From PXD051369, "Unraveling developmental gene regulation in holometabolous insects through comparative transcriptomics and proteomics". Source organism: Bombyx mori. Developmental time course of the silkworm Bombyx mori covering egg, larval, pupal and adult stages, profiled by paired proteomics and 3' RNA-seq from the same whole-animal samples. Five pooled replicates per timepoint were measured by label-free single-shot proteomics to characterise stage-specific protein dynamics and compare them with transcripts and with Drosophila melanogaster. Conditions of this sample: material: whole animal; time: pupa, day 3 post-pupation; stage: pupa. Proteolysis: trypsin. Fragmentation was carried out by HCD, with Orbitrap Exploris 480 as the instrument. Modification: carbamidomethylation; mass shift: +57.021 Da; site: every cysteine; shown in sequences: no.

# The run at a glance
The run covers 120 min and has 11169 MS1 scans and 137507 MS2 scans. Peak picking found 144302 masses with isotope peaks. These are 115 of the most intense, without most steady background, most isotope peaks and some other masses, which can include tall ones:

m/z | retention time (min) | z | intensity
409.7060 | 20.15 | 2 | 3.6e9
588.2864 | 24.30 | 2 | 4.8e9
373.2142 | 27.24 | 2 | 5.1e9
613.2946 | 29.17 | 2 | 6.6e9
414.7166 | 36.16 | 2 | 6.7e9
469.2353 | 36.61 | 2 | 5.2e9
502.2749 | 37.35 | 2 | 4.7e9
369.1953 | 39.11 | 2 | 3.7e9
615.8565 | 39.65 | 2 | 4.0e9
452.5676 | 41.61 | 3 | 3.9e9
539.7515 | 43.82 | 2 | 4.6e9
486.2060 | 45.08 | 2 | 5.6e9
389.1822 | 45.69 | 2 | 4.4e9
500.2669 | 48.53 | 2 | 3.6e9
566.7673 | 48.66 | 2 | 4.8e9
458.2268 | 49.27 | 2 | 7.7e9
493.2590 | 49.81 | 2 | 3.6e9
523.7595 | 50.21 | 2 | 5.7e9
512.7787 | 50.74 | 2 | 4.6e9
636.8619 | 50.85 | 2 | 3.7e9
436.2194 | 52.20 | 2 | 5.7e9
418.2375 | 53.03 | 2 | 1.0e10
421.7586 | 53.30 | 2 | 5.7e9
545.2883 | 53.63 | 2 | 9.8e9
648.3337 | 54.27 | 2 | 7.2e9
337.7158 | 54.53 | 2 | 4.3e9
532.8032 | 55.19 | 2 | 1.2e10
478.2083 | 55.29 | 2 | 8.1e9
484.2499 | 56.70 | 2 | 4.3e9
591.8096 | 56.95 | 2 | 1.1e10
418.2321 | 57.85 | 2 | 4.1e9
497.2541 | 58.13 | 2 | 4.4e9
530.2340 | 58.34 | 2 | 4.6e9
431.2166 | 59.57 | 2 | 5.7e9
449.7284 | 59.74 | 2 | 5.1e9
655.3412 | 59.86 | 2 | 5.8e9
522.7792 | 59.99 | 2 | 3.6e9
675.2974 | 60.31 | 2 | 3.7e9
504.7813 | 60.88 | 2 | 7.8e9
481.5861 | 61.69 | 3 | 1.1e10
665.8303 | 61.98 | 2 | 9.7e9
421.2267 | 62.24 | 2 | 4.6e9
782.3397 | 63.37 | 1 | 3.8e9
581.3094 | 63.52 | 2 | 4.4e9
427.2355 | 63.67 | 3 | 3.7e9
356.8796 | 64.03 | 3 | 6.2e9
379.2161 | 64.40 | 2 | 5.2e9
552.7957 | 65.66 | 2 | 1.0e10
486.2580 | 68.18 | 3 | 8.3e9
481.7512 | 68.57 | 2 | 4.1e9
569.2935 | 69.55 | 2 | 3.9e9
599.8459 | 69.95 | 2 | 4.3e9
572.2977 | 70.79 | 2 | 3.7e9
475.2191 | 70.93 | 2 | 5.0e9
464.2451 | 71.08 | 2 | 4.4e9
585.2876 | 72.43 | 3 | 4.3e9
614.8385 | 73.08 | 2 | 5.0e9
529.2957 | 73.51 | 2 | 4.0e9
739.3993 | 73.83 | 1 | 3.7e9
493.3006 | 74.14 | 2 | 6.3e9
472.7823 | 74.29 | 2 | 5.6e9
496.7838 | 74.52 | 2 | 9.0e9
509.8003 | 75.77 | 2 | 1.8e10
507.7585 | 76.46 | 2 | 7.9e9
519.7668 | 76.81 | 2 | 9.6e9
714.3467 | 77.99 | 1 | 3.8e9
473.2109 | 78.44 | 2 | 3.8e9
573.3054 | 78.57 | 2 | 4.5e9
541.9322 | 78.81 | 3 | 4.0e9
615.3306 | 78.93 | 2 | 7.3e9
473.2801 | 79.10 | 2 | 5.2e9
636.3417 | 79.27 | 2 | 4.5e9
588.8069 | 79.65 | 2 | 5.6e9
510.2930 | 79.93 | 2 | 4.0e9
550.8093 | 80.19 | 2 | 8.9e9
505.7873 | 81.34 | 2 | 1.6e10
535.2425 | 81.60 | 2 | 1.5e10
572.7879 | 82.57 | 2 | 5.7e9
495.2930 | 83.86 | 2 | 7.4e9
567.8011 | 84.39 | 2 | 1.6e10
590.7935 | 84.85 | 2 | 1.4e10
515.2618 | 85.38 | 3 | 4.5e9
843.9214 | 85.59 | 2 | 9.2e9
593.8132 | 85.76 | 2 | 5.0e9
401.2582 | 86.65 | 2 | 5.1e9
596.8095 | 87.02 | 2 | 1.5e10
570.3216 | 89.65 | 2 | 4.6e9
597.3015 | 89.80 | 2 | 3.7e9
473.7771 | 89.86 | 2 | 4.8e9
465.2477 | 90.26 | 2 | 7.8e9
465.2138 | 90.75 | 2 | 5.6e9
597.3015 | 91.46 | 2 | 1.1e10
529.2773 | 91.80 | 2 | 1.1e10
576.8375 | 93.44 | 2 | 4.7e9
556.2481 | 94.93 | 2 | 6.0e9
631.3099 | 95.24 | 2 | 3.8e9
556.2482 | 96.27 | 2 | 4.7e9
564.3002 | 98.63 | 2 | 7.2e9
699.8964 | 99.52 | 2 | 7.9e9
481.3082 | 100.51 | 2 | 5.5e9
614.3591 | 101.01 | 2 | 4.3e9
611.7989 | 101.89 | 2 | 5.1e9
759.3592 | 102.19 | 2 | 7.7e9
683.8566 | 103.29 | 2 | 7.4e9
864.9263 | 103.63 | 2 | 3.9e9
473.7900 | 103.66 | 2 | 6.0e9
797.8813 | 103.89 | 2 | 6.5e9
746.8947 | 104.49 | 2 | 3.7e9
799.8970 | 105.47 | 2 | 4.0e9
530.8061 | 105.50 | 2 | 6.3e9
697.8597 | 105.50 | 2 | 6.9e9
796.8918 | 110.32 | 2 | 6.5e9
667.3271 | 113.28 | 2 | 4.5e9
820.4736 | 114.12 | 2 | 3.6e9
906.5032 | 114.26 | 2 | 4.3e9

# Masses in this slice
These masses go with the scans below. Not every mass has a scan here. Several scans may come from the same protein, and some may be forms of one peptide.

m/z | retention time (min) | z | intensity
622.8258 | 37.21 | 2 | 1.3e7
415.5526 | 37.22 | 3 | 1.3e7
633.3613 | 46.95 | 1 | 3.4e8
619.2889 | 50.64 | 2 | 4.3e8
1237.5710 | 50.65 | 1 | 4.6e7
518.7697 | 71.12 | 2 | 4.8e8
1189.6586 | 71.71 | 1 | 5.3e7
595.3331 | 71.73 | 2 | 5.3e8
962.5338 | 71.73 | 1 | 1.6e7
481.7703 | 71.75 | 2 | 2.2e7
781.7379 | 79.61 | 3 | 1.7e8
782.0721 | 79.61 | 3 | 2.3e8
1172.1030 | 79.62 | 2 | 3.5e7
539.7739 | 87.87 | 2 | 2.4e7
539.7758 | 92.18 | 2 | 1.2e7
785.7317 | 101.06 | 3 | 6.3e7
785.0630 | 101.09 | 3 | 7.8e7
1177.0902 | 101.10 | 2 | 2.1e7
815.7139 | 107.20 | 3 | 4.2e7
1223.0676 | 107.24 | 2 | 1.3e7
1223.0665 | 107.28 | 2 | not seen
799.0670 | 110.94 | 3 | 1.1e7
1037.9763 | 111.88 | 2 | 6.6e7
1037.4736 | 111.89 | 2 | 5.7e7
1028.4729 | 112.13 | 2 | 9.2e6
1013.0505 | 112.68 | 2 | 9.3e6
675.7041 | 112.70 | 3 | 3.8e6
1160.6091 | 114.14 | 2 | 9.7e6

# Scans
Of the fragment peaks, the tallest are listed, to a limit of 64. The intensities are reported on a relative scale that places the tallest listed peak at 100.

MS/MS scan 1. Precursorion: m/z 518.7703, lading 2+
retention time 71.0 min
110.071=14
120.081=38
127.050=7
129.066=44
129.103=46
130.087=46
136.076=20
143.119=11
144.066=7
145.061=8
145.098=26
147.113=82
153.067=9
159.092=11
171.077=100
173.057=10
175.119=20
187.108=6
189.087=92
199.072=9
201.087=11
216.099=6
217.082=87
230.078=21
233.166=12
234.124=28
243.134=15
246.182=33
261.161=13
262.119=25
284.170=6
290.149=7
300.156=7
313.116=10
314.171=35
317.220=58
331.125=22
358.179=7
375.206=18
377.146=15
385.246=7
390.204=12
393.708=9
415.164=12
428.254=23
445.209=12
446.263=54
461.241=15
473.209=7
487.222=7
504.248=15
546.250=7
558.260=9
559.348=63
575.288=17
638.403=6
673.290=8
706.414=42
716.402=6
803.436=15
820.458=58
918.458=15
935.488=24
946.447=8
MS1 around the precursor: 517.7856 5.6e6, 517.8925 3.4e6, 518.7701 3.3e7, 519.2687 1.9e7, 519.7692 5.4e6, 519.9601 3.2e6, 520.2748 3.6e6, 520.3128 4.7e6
Fragment ions:
147.113	y1 +K
246.182	y2 +V
317.220	y3 +A
446.263	y4 +E
559.348	y5 +L
706.414	y6 +F
820.458	y7 +N
935.488	y8 +D
217.082	b2 +TD
331.125	b3 +N
129.103	y1-H2O
130.087	y1-NH3
428.254	y4-H2O
803.436	y7-NH3
918.458	y8-NH3
199.072	b2-H2O
313.116	b3-H2O
189.087	a2
201.087	EA internal
230.078	DN internal
233.166	FL-CO internal
234.124	NF-CO internal
243.134	LE internal
261.161	FL internal
262.119	NF internal
300.156	EAV internal
314.171	LEA internal
375.206	NFL internal
377.146	DNF internal
390.204	FLE internal
461.241	FLEA internal
504.248	NFLE internal
120.081	imm F
Proposed peptide: TDNFLEAVK
Reliability: secure, 99%
Protein: Carboxylic ester hydrolase (A0A8R2DQS8)

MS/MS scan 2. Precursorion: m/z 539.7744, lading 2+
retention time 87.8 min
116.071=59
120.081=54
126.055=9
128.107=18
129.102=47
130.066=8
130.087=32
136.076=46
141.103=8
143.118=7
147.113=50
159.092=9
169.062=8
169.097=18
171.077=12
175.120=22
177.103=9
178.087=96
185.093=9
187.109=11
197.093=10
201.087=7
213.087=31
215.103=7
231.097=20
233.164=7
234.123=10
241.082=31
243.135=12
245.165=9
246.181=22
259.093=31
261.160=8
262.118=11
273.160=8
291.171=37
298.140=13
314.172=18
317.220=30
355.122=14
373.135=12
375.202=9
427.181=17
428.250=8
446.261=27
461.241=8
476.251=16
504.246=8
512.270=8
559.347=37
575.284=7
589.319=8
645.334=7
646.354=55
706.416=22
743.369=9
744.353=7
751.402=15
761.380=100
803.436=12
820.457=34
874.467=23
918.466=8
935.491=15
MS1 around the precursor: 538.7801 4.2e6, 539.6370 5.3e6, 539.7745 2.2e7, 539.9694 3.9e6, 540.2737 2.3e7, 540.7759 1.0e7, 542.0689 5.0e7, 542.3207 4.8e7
Relative to scan 1, this peptide measures about 42.01 Da heavier. The peaks in common include scan 1's y1, y2, y3, y4, y5, y6, y7 and y8. Shifted by that mass: scan 1's b2 to 259.093, b3 to 373.135.
Fragment ions:
147.113	y1 +K
246.181	y2 +V
317.220	y3 +A
446.261	y4 +E
559.347	y5 +L
706.416	y6 +F
820.457	y7 +N
935.491	y8 +D
259.093	b2 +[+42.0106]-TD
373.135	b3 +N
129.102	y1-H2O
130.087	y1-NH3
428.250	y4-H2O
803.436	y7-NH3
918.466	y8-NH3
241.082	b2-H2O
355.122	b3-H2O
116.071	a1
231.097	a2
314.172	LEA internal
375.202	NFL internal
461.241	FLEA internal
504.246	NFLE internal
120.081	imm F
Proposed peptide: [+42.0106]-TDNFLEAVK
Reliability: probable, 85%
Protein: Carboxylic ester hydrolase (A0A8R2DQS8)

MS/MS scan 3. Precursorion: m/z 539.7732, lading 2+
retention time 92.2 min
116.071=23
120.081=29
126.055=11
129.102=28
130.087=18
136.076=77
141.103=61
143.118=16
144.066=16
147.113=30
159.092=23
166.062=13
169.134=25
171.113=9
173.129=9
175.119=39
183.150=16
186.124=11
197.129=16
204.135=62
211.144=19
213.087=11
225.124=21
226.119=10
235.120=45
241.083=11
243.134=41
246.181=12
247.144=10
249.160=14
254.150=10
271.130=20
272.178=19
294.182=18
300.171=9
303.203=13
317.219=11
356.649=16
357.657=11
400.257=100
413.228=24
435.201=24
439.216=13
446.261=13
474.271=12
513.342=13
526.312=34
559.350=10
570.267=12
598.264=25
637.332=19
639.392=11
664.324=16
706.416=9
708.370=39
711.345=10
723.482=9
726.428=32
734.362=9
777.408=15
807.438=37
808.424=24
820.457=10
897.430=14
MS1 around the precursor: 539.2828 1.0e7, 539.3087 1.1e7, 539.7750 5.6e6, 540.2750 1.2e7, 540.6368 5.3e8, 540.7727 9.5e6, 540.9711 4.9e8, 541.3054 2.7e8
Fragment ions:
147.113	y1 +K
246.181	y2 +V
317.219	y3 +A
446.261	y4 +E
559.350	y5 +L
706.416	y6 +F
820.457	y7 +N
144.066	b1 +[+42.0106]-T
129.102	y1-H2O
130.087	y1-NH3
241.083	b2-H2O
116.071	a1
120.081	imm F
Proposed peptide: [+42.0106]-TDNFLEAVK
Reliability: uncertain, 40%
Protein: Carboxylic ester hydrolase (A0A8R2DQS8), if the peptide is right

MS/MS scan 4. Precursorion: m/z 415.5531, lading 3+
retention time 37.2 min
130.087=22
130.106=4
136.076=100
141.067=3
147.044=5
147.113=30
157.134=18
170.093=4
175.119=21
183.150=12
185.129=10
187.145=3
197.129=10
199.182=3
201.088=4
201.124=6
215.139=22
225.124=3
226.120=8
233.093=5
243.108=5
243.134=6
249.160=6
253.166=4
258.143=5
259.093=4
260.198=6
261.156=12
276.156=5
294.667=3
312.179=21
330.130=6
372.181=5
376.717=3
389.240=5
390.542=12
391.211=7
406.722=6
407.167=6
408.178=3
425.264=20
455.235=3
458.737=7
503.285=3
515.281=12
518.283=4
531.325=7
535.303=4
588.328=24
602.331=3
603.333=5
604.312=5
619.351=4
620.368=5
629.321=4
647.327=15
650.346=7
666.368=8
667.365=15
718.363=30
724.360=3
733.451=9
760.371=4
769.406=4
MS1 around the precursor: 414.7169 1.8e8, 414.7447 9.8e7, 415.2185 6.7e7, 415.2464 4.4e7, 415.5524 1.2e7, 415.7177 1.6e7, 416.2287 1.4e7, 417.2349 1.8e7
Fragment ions:
147.113	y1 +K
261.156	y2 +N
503.285	y4 +LE
760.371	y6 +PC
458.737	y7^2 +R
515.281	y8^2 +L
130.087	y1-NH3
724.360	b7-H2O
Proposed peptide: GGTLRPCLENK
Reliability: secure, 99%
Protein: Carboxylic ester hydrolase (A0A8R2DQS8)

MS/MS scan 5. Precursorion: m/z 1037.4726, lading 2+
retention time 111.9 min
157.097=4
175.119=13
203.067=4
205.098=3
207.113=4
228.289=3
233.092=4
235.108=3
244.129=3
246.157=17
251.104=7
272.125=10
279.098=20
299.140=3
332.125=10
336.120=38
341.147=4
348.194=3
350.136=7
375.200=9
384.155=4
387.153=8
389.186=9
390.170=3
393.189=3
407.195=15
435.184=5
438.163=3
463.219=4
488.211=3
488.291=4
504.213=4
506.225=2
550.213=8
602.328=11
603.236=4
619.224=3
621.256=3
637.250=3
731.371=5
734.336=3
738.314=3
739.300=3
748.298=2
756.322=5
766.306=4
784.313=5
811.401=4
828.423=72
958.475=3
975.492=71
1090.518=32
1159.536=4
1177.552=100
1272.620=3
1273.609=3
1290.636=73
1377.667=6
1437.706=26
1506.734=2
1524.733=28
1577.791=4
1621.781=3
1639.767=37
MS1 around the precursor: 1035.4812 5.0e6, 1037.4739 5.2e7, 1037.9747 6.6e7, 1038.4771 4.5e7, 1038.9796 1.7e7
Fragment ions:
175.119	y1 +R
246.157	y2 +A
375.200	y3 +E
602.328	y5 +NL
731.371	y6 +E
828.423	y7 +P
975.492	y8 +F
1090.518	y9 +D
1177.552	y10 +S
1290.636	y11 +L
1437.706	y12 +F
1524.733	y13 +S
1639.767	y14 +D
279.098	b2 +YD
336.120	b3 +G
435.184	b4 +V
550.213	b5 +D
637.250	b6 +S
784.313	b7 +F
811.401	y7-NH3
958.475	y8-NH3
1159.536	y10-H2O
1272.620	y11-H2O
1273.609	y11-NH3
1506.734	y13-H2O
766.306	b7-H2O
251.104	a2
407.195	a4
756.322	a7
157.097	GV internal
203.067	DS internal
207.113	SF-CO internal
235.108	SF internal
272.125	DGV internal
332.125	DSF-H2O internal
341.147	PEN internal
348.194	SFL internal
350.136	DSF internal
387.153	DGVD internal
463.219	DSFL internal
Proposed peptide: YDGVDSFLSDFPENLEAR
Reliability: secure, 99%
Protein: Carboxylic ester hydrolase (A0A8R2DQS8)

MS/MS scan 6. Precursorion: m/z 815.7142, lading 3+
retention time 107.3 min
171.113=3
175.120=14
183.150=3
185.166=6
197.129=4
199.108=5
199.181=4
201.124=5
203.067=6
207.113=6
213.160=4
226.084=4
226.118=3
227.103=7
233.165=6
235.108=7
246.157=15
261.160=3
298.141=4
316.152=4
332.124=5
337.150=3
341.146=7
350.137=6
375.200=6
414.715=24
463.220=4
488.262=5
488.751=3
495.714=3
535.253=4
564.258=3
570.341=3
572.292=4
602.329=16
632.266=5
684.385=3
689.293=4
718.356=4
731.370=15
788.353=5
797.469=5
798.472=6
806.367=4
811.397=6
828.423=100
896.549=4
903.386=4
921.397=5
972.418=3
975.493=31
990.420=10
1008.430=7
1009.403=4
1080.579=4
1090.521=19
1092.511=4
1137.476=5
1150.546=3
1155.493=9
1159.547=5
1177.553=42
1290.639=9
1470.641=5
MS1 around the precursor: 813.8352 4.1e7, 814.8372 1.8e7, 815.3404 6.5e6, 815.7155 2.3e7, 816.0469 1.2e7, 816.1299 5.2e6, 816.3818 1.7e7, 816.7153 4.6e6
Against scan 5, this peptide measures about 371.19 Da heavier. Shared peaks include scan 5's y3, y5, y6, y7, y8, y9, y10 and y11. Moved by the same mass: that scan's b4 to 806.367 (b7 here), b5 to 921.397 (b8 here), b6 to 1008.430 (b9 here), b7 to 1155.493 (b10 here).
Fragment ions:
175.120	y1 +R
246.157	y2 +A
375.200	y3 +E
602.329	y5 +NL
731.370	y6 +E
828.423	y7 +P
414.715	y7^2
975.493	y8 +F
1090.521	y9 +D
1177.553	y10 +S
1290.639	y11 +L
535.253	b4
806.367	b7 +DGV
921.397	b8 +D
1008.430	b9 +S
1155.493	b10 +F
1470.641	b13 +LSD
811.397	y7-NH3
1159.547	y10-H2O
1092.511	y19-H2O^2
226.084	b2-H2O
632.266	b5-H2O
689.293	b6-H2O
788.353	b7-H2O
903.386	b8-H2O
990.420	b9-H2O
495.714	b9-H2O^2
199.108	PE-CO internal
201.124	LS internal
203.067	DS internal
207.113	SF-CO internal
227.103	PE internal
233.165	FL-CO internal
235.108	SF internal
261.160	FL internal
298.141	LSD-H2O internal
316.152	LSD internal
332.124	DSF-H2O internal
341.146	PEN internal
350.137	DSF internal
463.220	DSFL internal
Proposed peptide: ENKYDGVDSFLSDFPENLEAR
Reliability: secure, 99%
Protein: Carboxylic ester hydrolase (A0A8R2DQS8)

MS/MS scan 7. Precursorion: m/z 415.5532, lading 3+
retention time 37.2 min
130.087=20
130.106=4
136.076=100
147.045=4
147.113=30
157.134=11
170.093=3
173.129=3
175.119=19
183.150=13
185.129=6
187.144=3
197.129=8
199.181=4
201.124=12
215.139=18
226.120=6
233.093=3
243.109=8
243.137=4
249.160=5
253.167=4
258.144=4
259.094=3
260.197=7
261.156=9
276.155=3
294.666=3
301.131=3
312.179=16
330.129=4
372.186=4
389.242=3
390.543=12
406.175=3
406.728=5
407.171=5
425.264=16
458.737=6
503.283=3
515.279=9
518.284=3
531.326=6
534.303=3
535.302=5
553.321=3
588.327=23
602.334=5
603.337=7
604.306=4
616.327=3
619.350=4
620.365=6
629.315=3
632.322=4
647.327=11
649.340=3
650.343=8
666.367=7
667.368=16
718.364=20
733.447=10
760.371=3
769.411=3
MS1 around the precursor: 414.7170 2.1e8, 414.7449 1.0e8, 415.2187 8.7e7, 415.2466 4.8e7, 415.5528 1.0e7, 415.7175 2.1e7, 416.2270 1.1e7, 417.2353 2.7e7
Same precursor as scan 4 and at about the same time. Shared peaks include that scan's y1, y2, y4, y6, y7^2 and y8^2.
Fragment ions:
147.113	y1 +K
261.156	y2 +N
503.283	y4 +LE
760.371	y6 +PC
458.737	y7^2 +R
515.279	y8^2 +L
130.087	y1-NH3
372.186	y3-H2O
243.137	y4-H2O^2
Proposed peptide: GGTLRPCLENK
Reliability: secure, 99%
Protein: Carboxylic ester hydrolase (A0A8R2DQS8)

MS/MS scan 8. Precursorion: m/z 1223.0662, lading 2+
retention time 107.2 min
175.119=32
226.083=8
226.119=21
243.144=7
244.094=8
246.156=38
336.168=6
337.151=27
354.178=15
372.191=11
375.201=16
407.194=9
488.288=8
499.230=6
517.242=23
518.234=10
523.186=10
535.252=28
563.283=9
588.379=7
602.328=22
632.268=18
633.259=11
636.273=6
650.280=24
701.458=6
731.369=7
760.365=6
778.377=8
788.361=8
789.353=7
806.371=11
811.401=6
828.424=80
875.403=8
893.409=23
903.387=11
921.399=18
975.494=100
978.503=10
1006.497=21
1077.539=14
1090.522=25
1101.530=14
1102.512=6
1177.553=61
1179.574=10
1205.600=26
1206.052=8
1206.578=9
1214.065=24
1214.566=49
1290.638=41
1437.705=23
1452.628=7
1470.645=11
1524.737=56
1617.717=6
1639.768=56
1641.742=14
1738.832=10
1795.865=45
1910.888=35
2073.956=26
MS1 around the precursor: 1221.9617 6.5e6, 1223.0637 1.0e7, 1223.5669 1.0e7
The same neutral mass as scan 6, at another charge and at about the same time. Recurring here: that scan's y3, y5, y6, y7, y8, y9, y10 and y11.
Fragment ions:
175.119	y1 +R
246.156	y2 +A
375.201	y3 +E
488.288	y4 +L
602.328	y5 +N
731.369	y6 +E
828.424	y7 +P
975.494	y8 +F
1090.522	y9 +D
1177.553	y10 +S
1290.638	y11 +L
1437.705	y12 +F
1524.737	y13 +S
1639.768	y14 +D
1738.832	y15 +V
1795.865	y16 +G
1910.888	y17 +D
2073.956	y18 +Y
1101.530	y19^2 +K
244.094	b2 +EN
372.191	b3 +K
535.252	b4 +Y
650.280	b5 +D
806.371	b7 +GV
921.399	b8 +D
1470.645	b13
1617.717	b14 +F
811.401	y7-NH3
226.083	b2-H2O
354.178	b3-H2O
517.242	b4-H2O
632.268	b5-H2O
633.259	b5-NH3
788.361	b7-H2O
789.353	b7-NH3
903.387	b8-H2O
1452.628	b13-H2O
778.377	a7
893.409	a8
1214.065	precursor-H2O^2
1214.566	precursor-NH3^2
243.144	NK internal
407.194	KYD internal
Proposed peptide: ENKYDGVDSFLSDFPENLEAR
Reliability: secure, 99%
Protein: Carboxylic ester hydrolase (A0A8R2DQS8)

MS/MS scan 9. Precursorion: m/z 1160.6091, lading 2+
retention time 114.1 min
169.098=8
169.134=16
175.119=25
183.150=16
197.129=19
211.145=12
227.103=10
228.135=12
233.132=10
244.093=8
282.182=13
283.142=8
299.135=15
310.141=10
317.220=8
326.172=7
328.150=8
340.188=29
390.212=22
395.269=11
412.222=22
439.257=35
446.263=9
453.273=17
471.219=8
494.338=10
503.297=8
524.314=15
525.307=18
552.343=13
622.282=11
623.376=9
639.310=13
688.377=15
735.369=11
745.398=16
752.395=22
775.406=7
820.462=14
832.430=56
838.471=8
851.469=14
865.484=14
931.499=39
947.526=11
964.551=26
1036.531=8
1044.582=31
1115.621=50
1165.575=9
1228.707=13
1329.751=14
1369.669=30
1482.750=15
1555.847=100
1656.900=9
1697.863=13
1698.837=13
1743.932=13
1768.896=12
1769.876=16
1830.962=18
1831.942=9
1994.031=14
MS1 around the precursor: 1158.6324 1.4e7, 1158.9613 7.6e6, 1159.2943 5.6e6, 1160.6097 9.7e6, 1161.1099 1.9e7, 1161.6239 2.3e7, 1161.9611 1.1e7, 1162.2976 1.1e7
Against scan 1, the neutral mass is about 1283.68 Da heavier. Shared peaks include that scan's y3, y4 and y7.
Fragment ions:
317.220	y3 +AVK
446.263	y4 +E
820.462	y7 +NFL
1036.531	y9 +TD
1165.575	y10 +E
1369.669	y12 +GF
1482.750	y13 +L
1697.863	y15 +SQ
1768.896	y16 +A
197.129	b2 +VP
439.257	b4 +IE
552.343	b5 +I
623.376	b6 +A
838.471	b8 +SQ
169.134	a2
Proposed peptide: VPIEIASQLGFETDNFLEAVK
Reliability: secure, 99%
Protein: Carboxylic ester hydrolase (A0A8R2DQS8)

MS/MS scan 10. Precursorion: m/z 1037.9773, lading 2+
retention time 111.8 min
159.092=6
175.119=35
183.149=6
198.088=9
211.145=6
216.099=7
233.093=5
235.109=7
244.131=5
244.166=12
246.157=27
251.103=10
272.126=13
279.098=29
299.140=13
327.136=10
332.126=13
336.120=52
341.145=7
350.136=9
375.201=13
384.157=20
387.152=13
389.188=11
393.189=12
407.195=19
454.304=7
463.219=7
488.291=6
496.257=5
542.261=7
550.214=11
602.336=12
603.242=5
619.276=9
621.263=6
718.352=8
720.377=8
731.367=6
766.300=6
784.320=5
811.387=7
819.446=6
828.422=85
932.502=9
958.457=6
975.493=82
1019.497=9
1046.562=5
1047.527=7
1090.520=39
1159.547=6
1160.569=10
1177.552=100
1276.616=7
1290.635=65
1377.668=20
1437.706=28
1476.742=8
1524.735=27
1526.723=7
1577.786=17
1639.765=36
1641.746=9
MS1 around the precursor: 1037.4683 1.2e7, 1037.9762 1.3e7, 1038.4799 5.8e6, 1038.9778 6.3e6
Fragment ions:
175.119	y1 +R
246.157	y2 +A
375.201	y3 +E
731.367	y6 +ENL
828.422	y7 +P
975.493	y8 +F
1090.520	y9 +D
1177.552	y10 +S
1290.635	y11 +L
1437.706	y12 +F
1524.735	y13 +S
1639.765	y14 +D
279.098	b2 +YD
336.120	b3 +G
550.214	b5 +VD
784.320	b7 +SF
958.457	y8-NH3
1159.547	y10-H2O
766.300	b7-H2O
251.103	a2
235.109	SF internal
272.126	DGV internal
332.126	DSF-H2O internal
341.145	PEN internal
350.136	DSF internal
387.152	DGVD internal
463.219	DSFL internal
Proposed peptide: YDGVDSFLSDFPENLEAR picked at isotope +1
Reliability: secure, 99%
Protein: Carboxylic ester hydrolase (A0A8R2DQS8)

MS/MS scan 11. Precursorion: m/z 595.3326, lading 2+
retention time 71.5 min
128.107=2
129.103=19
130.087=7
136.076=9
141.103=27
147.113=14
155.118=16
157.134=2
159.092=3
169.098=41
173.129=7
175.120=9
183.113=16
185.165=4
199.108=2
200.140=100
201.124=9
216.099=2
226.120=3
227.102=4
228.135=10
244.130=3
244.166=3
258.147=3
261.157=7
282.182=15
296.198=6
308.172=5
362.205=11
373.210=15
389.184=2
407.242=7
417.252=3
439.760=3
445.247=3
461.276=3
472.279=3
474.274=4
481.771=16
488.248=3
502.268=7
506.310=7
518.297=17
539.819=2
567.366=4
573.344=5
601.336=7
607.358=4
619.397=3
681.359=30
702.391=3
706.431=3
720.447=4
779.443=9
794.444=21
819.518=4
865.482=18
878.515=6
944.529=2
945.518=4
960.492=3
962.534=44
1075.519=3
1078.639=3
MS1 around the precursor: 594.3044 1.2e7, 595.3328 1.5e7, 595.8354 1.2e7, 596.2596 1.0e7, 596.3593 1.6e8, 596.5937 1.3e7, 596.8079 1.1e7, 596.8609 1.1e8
Fragment ions:
147.113	y1 +K
261.157	y2 +N
362.205	y3 +T
461.276	y4 +V
518.297	y5 +G
681.359	y6 +Y
794.444	y7 +I
865.482	y8 +A
962.534	y9 +P
481.771	y9^2
228.135	b2 +NI
129.103	y1-H2O
130.087	y1-NH3
244.130	y2-NH3
944.529	y9-H2O
200.140	a2
141.103	PA-CO internal
169.098	PA internal
173.129	VT-CO internal
183.113	VT-H2O internal
201.124	VT internal
216.099	TN internal
258.147	GVT internal
282.182	IPA internal
445.247	PAIY internal
502.268	PAIYG internal
601.336	PAIYGV internal
136.076	imm Y
Proposed peptide: NIPAIYGVTNK
Reliability: secure, 99%
Protein: Carboxylic ester hydrolase (A0A8R2DQS8)

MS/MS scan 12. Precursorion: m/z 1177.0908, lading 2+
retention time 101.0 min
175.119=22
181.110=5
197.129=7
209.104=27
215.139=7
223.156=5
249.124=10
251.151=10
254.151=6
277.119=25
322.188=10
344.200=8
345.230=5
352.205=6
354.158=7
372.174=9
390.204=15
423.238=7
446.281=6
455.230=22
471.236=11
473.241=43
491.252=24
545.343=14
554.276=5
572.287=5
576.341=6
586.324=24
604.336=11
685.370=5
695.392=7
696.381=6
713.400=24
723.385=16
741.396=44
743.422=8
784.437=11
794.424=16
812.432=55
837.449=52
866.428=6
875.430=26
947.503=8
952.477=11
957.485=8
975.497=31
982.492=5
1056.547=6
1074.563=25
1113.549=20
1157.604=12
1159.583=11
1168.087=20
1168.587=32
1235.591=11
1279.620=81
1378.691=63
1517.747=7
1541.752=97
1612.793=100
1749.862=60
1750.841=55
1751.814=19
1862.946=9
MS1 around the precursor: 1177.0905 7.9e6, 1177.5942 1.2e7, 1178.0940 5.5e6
Fragment ions:
175.119	y1 +R
545.343	y5
837.449	y7 +YE
952.477	y8 +D
1279.620	y11 +TPE
1378.691	y12 +V
1541.752	y13 +Y
1612.793	y14 +A
1749.862	y15 +H
875.430	y15^2
1862.946	y16 +L
982.492	y17^2 +T
277.119	b2 +EF
390.204	b3 +L
491.252	b4 +T
604.336	b5 +L
741.396	b6 +H
812.432	b7 +A
975.497	b8 +Y
1074.563	b9 +V
866.428	y15-H2O^2
473.241	b4-H2O
586.324	b5-H2O
723.385	b6-H2O
794.424	b7-H2O
957.485	b8-H2O
1056.547	b9-H2O
1157.604	b10-H2O
249.124	a2
576.341	a5
713.400	a6
784.437	a7
947.503	a8
1168.087	precursor-H2O^2
1168.587	precursor-NH3^2
181.110	HA-CO internal
197.129	LT-H2O internal
209.104	HA internal
215.139	LT internal
223.156	LH-CO internal
251.151	LH internal
322.188	LHA internal
423.238	TLHA internal
471.236	HAYV internal
Proposed peptide: EFLTLHAYVTPEDYEVTGIR
Reliability: secure, 99%
Protein: Carboxylic ester hydrolase (A0A8R2DQS8)

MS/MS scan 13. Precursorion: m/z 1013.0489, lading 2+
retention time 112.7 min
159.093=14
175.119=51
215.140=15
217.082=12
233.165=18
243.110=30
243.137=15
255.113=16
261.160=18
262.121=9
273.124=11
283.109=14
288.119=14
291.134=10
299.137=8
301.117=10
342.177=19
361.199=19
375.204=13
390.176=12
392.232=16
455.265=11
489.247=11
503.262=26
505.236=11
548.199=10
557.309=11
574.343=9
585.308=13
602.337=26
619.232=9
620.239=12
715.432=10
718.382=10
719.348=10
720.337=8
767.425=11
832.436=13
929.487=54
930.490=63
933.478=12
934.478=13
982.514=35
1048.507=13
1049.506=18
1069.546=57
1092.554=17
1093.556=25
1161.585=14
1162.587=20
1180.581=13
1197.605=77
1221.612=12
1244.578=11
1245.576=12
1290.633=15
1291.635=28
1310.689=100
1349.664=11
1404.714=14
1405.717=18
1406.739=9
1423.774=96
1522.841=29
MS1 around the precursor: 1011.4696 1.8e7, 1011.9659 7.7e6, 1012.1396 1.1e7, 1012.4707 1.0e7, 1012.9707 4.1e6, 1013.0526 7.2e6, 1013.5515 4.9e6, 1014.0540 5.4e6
Fragment ions:
175.119	y1 +R
767.425	y7
982.514	y10 +GSA
1069.546	y11 +S
1197.605	y12 +Q
1310.689	y13 +I
1423.774	y14 +I
1522.841	y15 +V
261.160	b2 +LF
375.204	b3 +N
503.262	b4 +Q
602.337	b5 +V
1180.581	y12-NH3
1406.739	y14-NH3
585.308	b5-NH3
233.165	a2
243.110	NQ internal
262.121	FN internal
342.177	NQV internal
390.176	FNQ internal
455.265	NQVI internal
489.247	FNQV internal
Proposed peptide: LFNQVIIQSGSAFFAGGIR
Reliability: secure, 99%
Protein: Carboxylic ester hydrolase (A0A8R2DQS8)

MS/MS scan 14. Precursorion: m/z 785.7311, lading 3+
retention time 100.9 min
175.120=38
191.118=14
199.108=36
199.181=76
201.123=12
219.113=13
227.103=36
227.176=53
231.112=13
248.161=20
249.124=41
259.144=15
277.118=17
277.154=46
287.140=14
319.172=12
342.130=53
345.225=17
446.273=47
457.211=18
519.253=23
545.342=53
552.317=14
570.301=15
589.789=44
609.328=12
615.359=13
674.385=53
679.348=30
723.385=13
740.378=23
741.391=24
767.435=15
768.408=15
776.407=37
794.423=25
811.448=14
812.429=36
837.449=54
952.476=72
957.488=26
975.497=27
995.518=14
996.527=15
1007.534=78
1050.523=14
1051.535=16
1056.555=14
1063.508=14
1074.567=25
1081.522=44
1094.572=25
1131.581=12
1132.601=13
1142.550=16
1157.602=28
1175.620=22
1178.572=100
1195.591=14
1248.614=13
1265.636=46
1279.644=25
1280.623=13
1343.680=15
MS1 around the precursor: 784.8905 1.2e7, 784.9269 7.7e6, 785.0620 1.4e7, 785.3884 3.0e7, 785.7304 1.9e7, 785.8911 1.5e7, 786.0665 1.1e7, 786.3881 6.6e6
Fragment ions:
175.120	y1 +R
345.225	y3 +GI
446.273	y4 +T
545.342	y5 +V
674.385	y6 +E
837.449	y7 +Y
952.476	y8 +D
1081.522	y9 +E
1178.572	y10 +P
589.789	y10^2
277.118	b2 +EF
741.391	b6
812.429	b7 +A
975.497	b8 +Y
1074.567	b9 +V
1175.620	b10 +T
1063.508	y9-H2O
723.385	b6-H2O
794.423	b7-H2O
957.488	b8-H2O
1056.555	b9-H2O
1157.602	b10-H2O
249.124	a2
199.108	TP internal
201.123	VT internal
227.103	PE internal
342.130	PED internal
Proposed peptide: EFLTLHAYVTPEDYEVTGIR picked at isotope +2
Reliability: secure, 99%
Protein: Carboxylic ester hydrolase (A0A8R2DQS8)

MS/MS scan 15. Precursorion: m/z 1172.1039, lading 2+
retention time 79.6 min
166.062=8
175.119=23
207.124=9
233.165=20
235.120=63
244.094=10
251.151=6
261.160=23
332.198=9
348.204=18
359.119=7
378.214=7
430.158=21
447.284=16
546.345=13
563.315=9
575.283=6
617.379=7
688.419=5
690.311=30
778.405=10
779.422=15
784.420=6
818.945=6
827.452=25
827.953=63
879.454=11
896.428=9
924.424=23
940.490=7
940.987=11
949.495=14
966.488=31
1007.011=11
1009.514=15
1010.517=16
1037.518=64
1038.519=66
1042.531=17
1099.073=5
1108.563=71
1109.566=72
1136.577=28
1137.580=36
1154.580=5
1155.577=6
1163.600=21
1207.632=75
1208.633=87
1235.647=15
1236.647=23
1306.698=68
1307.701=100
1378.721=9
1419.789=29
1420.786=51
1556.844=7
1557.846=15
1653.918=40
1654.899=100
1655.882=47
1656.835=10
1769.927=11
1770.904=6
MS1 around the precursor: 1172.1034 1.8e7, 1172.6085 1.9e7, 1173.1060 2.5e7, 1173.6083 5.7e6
Fragment ions:
175.119	y1 +R
563.315	y5
778.405	y7 +SQ
879.454	y8 +T
966.488	y9 +S
1108.563	y11 +AA
1207.632	y12 +V
1419.789	y14 +LV
1556.844	y15 +H
827.452	y16^2 +P
261.160	b2 +FL
332.198	b3 +A
575.283	b5 +DQ
690.311	b6 +D
924.424	b8 +PH
1136.577	b10 +LV
1235.647	b11 +V
818.945	y16-NH3^2
940.490	y18-NH3^2
233.165	a2
896.428	a8
1163.600	precursor-NH3^2
348.204	PHL internal
359.119	DQD internal
430.158	ADQD internal
546.345	PHLVV internal
617.379	PHLVVA internal
940.987	y18-NH3^2 13C
1109.566	y11 13C
1137.580	b10 13C
1208.633	y12 13C
1236.647	b11 13C
Proposed peptide: FLADQDPHLVVAASTSQSSTLR
Reliability: secure, 99%
Protein: Carboxylic ester hydrolase (A0A8R2DQS8)

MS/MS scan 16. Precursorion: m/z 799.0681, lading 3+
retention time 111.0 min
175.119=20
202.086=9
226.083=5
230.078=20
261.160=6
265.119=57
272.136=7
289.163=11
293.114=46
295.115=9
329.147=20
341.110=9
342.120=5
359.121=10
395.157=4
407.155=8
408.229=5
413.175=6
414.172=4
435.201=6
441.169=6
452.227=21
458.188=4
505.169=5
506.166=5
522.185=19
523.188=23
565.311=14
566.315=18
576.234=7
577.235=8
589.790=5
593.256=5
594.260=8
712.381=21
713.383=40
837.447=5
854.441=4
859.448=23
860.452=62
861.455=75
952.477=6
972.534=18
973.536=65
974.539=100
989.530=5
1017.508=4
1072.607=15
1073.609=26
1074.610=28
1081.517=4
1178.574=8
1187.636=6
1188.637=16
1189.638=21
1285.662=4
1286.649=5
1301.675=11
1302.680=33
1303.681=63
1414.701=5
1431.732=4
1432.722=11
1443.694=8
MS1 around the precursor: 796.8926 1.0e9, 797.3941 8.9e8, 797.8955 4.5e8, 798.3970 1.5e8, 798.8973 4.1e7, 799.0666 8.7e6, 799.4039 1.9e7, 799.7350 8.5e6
Fragment ions:
175.119	y1 +R
837.447	y7
952.477	y8 +D
1081.517	y9 +E
1178.574	y10 +P
589.790	y10^2
854.441	b7
1017.508	b8 +Y
Proposed peptide: [+42.0106]-EFLTLHAYVTPEDYEVTGIR
Reliability: outside chance, 35%
Protein: Carboxylic ester hydrolase (A0A8R2DQS8), if the peptide is right

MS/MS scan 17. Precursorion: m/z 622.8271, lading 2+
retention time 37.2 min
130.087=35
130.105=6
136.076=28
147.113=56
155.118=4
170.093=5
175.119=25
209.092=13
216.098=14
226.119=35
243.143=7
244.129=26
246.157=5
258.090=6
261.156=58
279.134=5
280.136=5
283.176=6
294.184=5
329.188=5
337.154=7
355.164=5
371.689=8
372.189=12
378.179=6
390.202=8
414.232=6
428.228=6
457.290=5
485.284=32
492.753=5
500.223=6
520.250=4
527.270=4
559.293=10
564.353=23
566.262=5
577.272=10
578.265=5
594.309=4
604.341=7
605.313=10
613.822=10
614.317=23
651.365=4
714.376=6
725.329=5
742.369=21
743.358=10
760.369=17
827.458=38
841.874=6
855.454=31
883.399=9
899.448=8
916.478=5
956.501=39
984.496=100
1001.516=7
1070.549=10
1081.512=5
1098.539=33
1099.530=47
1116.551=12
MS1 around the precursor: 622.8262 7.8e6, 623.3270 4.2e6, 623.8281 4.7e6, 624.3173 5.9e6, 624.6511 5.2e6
Same neutral mass as scan 7, in a different charge state and at about the same time. Shared peaks include scan 7's y1, y2 and y6.
Fragment ions:
147.113	y1 +K
261.156	y2 +N
390.202	y3 +E
760.369	y6 +PCL
916.478	y7 +R
594.309	y10^2 +GTL
216.098	b3 +GGT
485.284	b5 +LR
243.143	b5^2
742.369	b7 +PC
371.689	b7^2
855.454	b8 +L
428.228	b8^2
984.496	b9 +E
492.753	b9^2
1098.539	b10 +N
130.087	y1-NH3
244.129	y2-NH3
372.189	y3-H2O
899.448	y7-NH3
1081.512	b10-NH3
457.290	a5
714.376	a7
827.458	a8
956.501	a9
1070.549	a10
613.822	precursor-H2O^2
614.317	precursor-NH3^2
258.090	PC internal
Proposed peptide: GGTLRPCLENK
Reliability: secure, 99%
Protein: Carboxylic ester hydrolase (A0A8R2DQS8)

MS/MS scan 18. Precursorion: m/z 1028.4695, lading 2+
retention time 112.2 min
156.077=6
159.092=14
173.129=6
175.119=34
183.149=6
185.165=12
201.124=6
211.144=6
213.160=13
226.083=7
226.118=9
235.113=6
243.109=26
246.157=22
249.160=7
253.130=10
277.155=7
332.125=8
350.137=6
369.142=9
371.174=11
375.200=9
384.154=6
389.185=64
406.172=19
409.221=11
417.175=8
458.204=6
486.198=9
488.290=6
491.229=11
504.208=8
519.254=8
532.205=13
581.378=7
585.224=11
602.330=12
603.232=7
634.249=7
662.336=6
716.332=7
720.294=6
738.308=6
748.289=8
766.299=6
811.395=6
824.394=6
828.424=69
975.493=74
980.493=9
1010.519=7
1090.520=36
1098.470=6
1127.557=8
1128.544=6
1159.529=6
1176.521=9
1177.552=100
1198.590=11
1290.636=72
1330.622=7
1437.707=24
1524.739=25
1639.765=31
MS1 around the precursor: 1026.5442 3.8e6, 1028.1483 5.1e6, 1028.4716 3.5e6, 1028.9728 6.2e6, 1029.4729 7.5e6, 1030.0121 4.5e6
Against scan 5, this peptide measures about 18.01 Da lighter. Recurring here: scan 5's y7, y8, y9, y10, y11, y12, y13 and y14. Moved by the same mass: scan 5's b4 to 417.175, b5 to 532.205.
Fragment ions:
175.119	y1 +R
246.157	y2 +A
375.200	y3 +E
602.330	y5 +NL
828.424	y7 +PE
975.493	y8 +F
1090.520	y9 +D
1177.552	y10 +S
1290.636	y11 +L
1437.707	y12 +F
1524.739	y13 +S
1639.765	y14 +D
417.175	b4
532.205	b5 +D
811.395	y7-NH3
748.289	b7-H2O
389.185	a4
504.208	a5
173.129	LS-CO internal
201.124	LS internal
332.125	DSF-H2O internal
350.137	DSF internal
369.142	D[-18.0106]GVD internal
Proposed peptide: YD[-18.0106]GVDSFLSDFPENLEAR
Reliability: probable, 85%
Protein: Carboxylic ester hydrolase (A0A8R2DQS8)

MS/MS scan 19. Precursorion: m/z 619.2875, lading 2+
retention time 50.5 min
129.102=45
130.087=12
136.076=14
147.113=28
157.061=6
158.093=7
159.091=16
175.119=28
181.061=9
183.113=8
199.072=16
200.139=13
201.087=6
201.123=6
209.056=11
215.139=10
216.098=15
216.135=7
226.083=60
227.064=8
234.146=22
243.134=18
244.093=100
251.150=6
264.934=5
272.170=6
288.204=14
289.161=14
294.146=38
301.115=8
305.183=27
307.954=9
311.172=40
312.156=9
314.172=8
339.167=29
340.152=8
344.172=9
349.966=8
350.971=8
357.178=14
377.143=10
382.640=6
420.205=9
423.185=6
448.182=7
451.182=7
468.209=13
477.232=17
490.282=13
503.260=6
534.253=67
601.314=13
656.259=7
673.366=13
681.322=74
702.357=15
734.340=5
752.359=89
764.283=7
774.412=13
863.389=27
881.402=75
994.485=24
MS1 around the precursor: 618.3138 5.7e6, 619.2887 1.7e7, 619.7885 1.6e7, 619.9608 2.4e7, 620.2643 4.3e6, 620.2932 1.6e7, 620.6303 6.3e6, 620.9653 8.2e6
Fragment ions:
147.113	y1 +K
234.146	y2 +S
305.183	y3 +A
477.232	y5 +GD
534.253	y6 +G
681.322	y7 +F
752.359	y8 +A
881.402	y9 +E
994.485	y10 +I
244.093	b2 +EN
357.178	b3 +I
129.102	y1-H2O
130.087	y1-NH3
216.135	y2-H2O
863.389	y9-H2O
226.083	b2-H2O
227.064	b2-NH3
339.167	b3-H2O
340.152	b3-NH3
468.209	b4-H2O
216.098	a2
201.087	EA internal
215.139	IE-CO internal
243.134	IE internal
301.115	GGDA internal
314.172	IEA internal
Proposed peptide: ENIEAFGGDASK
Reliability: secure, 99%
Protein: Carboxylic ester hydrolase (A0A8R2DQS8)

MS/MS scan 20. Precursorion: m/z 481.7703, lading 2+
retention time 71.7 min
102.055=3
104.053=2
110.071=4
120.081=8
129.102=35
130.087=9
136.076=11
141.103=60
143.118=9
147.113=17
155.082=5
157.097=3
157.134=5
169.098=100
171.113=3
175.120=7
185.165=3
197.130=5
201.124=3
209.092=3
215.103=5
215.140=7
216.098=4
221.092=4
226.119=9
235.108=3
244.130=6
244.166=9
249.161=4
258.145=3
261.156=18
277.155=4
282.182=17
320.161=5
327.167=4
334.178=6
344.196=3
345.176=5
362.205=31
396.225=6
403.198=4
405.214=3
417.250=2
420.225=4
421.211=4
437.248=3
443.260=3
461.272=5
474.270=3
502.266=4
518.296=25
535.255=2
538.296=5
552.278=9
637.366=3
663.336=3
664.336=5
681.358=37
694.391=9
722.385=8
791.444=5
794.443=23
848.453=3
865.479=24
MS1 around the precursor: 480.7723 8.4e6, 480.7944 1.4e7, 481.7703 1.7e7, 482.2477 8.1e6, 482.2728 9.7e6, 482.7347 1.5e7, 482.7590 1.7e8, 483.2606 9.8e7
Relative to scan 11, this peptide measures about 227.12 Da lighter. The two peak together, so the shorter may have broken off the longer in the ion source. Recurring here: that scan's y1, y2, y3, y4, y5, y6, y7 and y8.
Fragment ions:
147.113	y1 +K
261.156	y2 +N
362.205	y3 +T
461.272	y4 +V
518.296	y5 +G
681.358	y6 +Y
794.443	y7 +I
865.479	y8 +A
169.098	b2 +PA
282.182	b3 +I
502.266	b5 +YG
129.102	y1-H2O
130.087	y1-NH3
244.130	y2-NH3
344.196	y3-H2O
345.176	y3-NH3
443.260	y4-H2O
664.336	y6-NH3
848.453	y8-NH3
141.103	a2
474.270	a5
157.097	GV internal
201.124	VT internal
216.098	TN internal
221.092	YG internal
249.161	IY-CO internal
258.145	GVT internal
277.155	IY internal
320.161	YGV internal
334.178	IYG internal
405.214	AIYG internal
421.211	YGVT internal
136.076	imm Y
Proposed peptide: PAIYGVTNK
Reliability: secure, 99%
Protein: Carboxylic ester hydrolase (A0A8R2DQS8)

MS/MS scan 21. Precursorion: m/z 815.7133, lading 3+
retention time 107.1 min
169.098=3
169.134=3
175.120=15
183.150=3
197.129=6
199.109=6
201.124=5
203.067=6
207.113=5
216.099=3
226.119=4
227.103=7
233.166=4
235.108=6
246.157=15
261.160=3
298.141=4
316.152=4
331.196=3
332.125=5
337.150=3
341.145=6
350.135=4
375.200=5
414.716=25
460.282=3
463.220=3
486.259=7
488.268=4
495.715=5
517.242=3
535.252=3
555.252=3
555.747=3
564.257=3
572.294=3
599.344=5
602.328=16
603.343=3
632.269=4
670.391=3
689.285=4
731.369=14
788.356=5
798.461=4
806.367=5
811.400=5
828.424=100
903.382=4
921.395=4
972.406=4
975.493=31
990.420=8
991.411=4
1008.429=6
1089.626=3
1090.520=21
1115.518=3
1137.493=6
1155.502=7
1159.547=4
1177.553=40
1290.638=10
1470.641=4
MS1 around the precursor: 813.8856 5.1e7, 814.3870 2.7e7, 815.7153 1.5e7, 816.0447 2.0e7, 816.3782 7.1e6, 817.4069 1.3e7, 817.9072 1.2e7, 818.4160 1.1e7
Same neutral mass as scan 8, in a different charge state and at about the same time. The peaks in common include scan 8's y3, y5, y6, y7, y8, y9, y10 and y11.
Fragment ions:
175.120	y1 +R
246.157	y2 +A
375.200	y3 +E
602.328	y5 +NL
731.369	y6 +E
828.424	y7 +P
414.716	y7^2
975.493	y8 +F
1090.520	y9 +D
1177.553	y10 +S
1290.638	y11 +L
535.252	b4
806.367	b7 +DGV
921.395	b8 +D
1008.429	b9 +S
1155.502	b10 +F
1470.641	b13 +LSD
811.400	y7-NH3
1159.547	y10-H2O
517.242	b4-H2O
632.269	b5-H2O
689.285	b6-H2O
788.356	b7-H2O
903.382	b8-H2O
990.420	b9-H2O
991.411	b9-NH3
495.715	b9-H2O^2
1137.493	b10-H2O
216.099	a2
199.109	PE-CO internal
201.124	LS internal
203.067	DS internal
207.113	SF-CO internal
227.103	PE internal
233.166	FL-CO internal
235.108	SF internal
261.160	FL internal
298.141	LSD-H2O internal
316.152	LSD internal
332.125	DSF-H2O internal
341.145	PEN internal
350.135	DSF internal
463.220	DSFL internal
Proposed peptide: ENKYDGVDSFLSDFPENLEAR
Reliability: secure, 99%
Protein: Carboxylic ester hydrolase (A0A8R2DQS8)

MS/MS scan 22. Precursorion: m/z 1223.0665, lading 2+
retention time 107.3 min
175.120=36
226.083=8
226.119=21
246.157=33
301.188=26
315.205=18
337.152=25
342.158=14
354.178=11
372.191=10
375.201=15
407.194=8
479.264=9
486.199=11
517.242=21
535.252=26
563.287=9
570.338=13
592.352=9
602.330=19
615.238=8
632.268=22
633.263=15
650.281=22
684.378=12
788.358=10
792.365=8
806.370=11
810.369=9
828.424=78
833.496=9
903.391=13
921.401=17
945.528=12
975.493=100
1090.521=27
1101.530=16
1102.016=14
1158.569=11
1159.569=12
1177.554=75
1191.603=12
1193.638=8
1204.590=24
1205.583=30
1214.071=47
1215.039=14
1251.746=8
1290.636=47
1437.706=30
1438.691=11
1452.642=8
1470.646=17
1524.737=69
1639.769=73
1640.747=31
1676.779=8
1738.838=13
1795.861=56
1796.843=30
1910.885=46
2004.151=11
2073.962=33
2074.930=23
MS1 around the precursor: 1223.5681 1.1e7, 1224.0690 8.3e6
The same neutral mass as scan 21, in a different charge state and at about the same time. The peaks in common include scan 21's y2, y3, y5, y7, y8, y9, y10 and y11.
Fragment ions:
175.120	y1 +R
246.157	y2 +A
375.201	y3 +E
602.330	y5 +NL
828.424	y7 +PE
975.493	y8 +F
1090.521	y9 +D
1177.554	y10 +S
1290.636	y11 +L
1437.706	y12 +F
1524.737	y13 +S
1639.769	y14 +D
1738.838	y15 +V
1795.861	y16 +G
1910.885	y17 +D
2073.962	y18 +Y
1101.530	y19^2 +K
372.191	b3 +ENK
535.252	b4 +Y
650.281	b5 +D
806.370	b7 +GV
921.401	b8 +D
1470.646	b13
226.083	b2-H2O
354.178	b3-H2O
517.242	b4-H2O
632.268	b5-H2O
788.358	b7-H2O
903.391	b8-H2O
1452.642	b13-H2O
1214.071	precursor-H2O^2
407.194	KYD internal
Proposed peptide: ENKYDGVDSFLSDFPENLEAR
Reliability: secure, 99%
Protein: Carboxylic ester hydrolase (A0A8R2DQS8)

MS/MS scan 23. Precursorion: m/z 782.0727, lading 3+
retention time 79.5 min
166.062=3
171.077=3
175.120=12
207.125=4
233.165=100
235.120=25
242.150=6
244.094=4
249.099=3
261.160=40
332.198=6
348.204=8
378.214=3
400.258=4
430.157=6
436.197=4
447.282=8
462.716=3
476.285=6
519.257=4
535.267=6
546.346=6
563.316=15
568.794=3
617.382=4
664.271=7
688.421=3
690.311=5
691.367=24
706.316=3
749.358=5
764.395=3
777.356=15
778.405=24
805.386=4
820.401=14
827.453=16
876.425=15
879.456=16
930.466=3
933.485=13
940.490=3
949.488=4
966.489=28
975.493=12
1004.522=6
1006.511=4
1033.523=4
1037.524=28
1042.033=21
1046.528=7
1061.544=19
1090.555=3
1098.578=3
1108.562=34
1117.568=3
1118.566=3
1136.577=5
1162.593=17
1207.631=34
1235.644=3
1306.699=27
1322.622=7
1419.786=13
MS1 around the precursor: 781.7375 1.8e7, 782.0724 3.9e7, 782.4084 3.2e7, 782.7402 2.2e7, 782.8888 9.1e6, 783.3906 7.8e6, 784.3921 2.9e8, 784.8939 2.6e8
Fragment ions:
175.120	y1 +R
476.285	y4 +STL
563.316	y5 +S
778.405	y7 +SQ
879.456	y8 +T
966.489	y9 +S
1108.562	y11 +AA
1207.631	y12 +V
1419.786	y14 +LV
827.453	y16^2 +PH
1006.511	y19^2 +DQD
1042.033	y20^2 +A
1098.578	y21^2 +L
261.160	b2 +FL
332.198	b3 +A
690.311	b6 +DQD
462.716	b8^2 +PH
519.257	b9^2 +L
1136.577	b10 +V
568.794	b10^2
1235.644	b11 +V
1090.555	y11-H2O
940.490	y18-NH3^2
1033.523	y20-NH3^2
1118.566	b10-H2O
233.165	a2
207.125	PH-CO internal
235.120	PH internal
242.150	VAA internal
244.094	DQ internal
348.204	PHL internal
430.157	ADQD internal
617.382	PHLVVA internal
Proposed peptide: FLADQDPHLVVAASTSQSSTLR picked at isotope +1
Reliability: secure, 99%
Protein: Carboxylic ester hydrolase (A0A8R2DQS8)

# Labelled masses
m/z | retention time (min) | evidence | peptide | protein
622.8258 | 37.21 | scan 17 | GGTLRPCLENK | Carboxylic ester hydrolase (A0A8R2DQS8)
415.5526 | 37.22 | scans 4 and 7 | GGTLRPCLENK | Carboxylic ester hydrolase (A0A8R2DQS8)
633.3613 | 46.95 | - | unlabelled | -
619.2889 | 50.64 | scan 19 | ENIEAFGGDASK | Carboxylic ester hydrolase (A0A8R2DQS8)
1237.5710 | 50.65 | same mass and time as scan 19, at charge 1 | ENIEAFGGDASK | Carboxylic ester hydrolase (A0A8R2DQS8)
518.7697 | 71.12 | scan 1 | TDNFLEAVK | Carboxylic ester hydrolase (A0A8R2DQS8)
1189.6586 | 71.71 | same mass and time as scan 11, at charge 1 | NIPAIYGVTNK | Carboxylic ester hydrolase (A0A8R2DQS8)
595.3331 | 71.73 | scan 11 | NIPAIYGVTNK | Carboxylic ester hydrolase (A0A8R2DQS8)
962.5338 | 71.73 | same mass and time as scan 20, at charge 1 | PAIYGVTNK | Carboxylic ester hydrolase (A0A8R2DQS8)
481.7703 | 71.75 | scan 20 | PAIYGVTNK | Carboxylic ester hydrolase (A0A8R2DQS8)
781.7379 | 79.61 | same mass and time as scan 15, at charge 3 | FLADQDPHLVVAASTSQSSTLR | Carboxylic ester hydrolase (A0A8R2DQS8)
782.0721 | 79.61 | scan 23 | FLADQDPHLVVAASTSQSSTLR picked at isotope +1 | Carboxylic ester hydrolase (A0A8R2DQS8)
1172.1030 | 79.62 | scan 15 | FLADQDPHLVVAASTSQSSTLR | Carboxylic ester hydrolase (A0A8R2DQS8)
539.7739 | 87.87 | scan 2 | [+42.0106]-TDNFLEAVK | Carboxylic ester hydrolase (A0A8R2DQS8)
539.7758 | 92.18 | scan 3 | [+42.0106]-TDNFLEAVK (only a guess) | Carboxylic ester hydrolase (A0A8R2DQS8), if the peptide is right
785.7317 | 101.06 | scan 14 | EFLTLHAYVTPEDYEVTGIR picked at isotope +2 | Carboxylic ester hydrolase (A0A8R2DQS8)
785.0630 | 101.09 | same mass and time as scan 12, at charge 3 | EFLTLHAYVTPEDYEVTGIR | Carboxylic ester hydrolase (A0A8R2DQS8)
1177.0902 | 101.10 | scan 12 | EFLTLHAYVTPEDYEVTGIR | Carboxylic ester hydrolase (A0A8R2DQS8)
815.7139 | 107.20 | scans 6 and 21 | ENKYDGVDSFLSDFPENLEAR | Carboxylic ester hydrolase (A0A8R2DQS8)
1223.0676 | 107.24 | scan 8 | ENKYDGVDSFLSDFPENLEAR | Carboxylic ester hydrolase (A0A8R2DQS8)
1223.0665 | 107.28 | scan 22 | ENKYDGVDSFLSDFPENLEAR | Carboxylic ester hydrolase (A0A8R2DQS8)
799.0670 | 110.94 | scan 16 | [+42.0106]-EFLTLHAYVTPEDYEVTGIR (only a guess) | Carboxylic ester hydrolase (A0A8R2DQS8), if the peptide is right
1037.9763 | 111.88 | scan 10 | YDGVDSFLSDFPENLEAR picked at isotope +1 | Carboxylic ester hydrolase (A0A8R2DQS8)
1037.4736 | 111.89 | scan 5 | YDGVDSFLSDFPENLEAR | Carboxylic ester hydrolase (A0A8R2DQS8)
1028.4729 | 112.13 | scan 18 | YD[-18.0106]GVDSFLSDFPENLEAR | Carboxylic ester hydrolase (A0A8R2DQS8)
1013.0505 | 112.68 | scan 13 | LFNQVIIQSGSAFFAGGIR | Carboxylic ester hydrolase (A0A8R2DQS8)
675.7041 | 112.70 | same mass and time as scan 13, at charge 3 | LFNQVIIQSGSAFFAGGIR | Carboxylic ester hydrolase (A0A8R2DQS8)
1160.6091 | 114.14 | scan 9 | VPIEIASQLGFETDNFLEAVK | Carboxylic ester hydrolase (A0A8R2DQS8)

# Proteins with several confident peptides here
- Scans 1, 2, 4, 5, 6, 7, 8, 9, 10, 11, 12, 13, 14, 15, 17, 18, 19, 20, 21, 22 and 23: 11 peptides of Carboxylic ester hydrolase (A0A8R2DQS8). These scans cover residues 182-193, 217-235 and 241-343 of its 533 residues. Scans 3 and 16 may belong here too.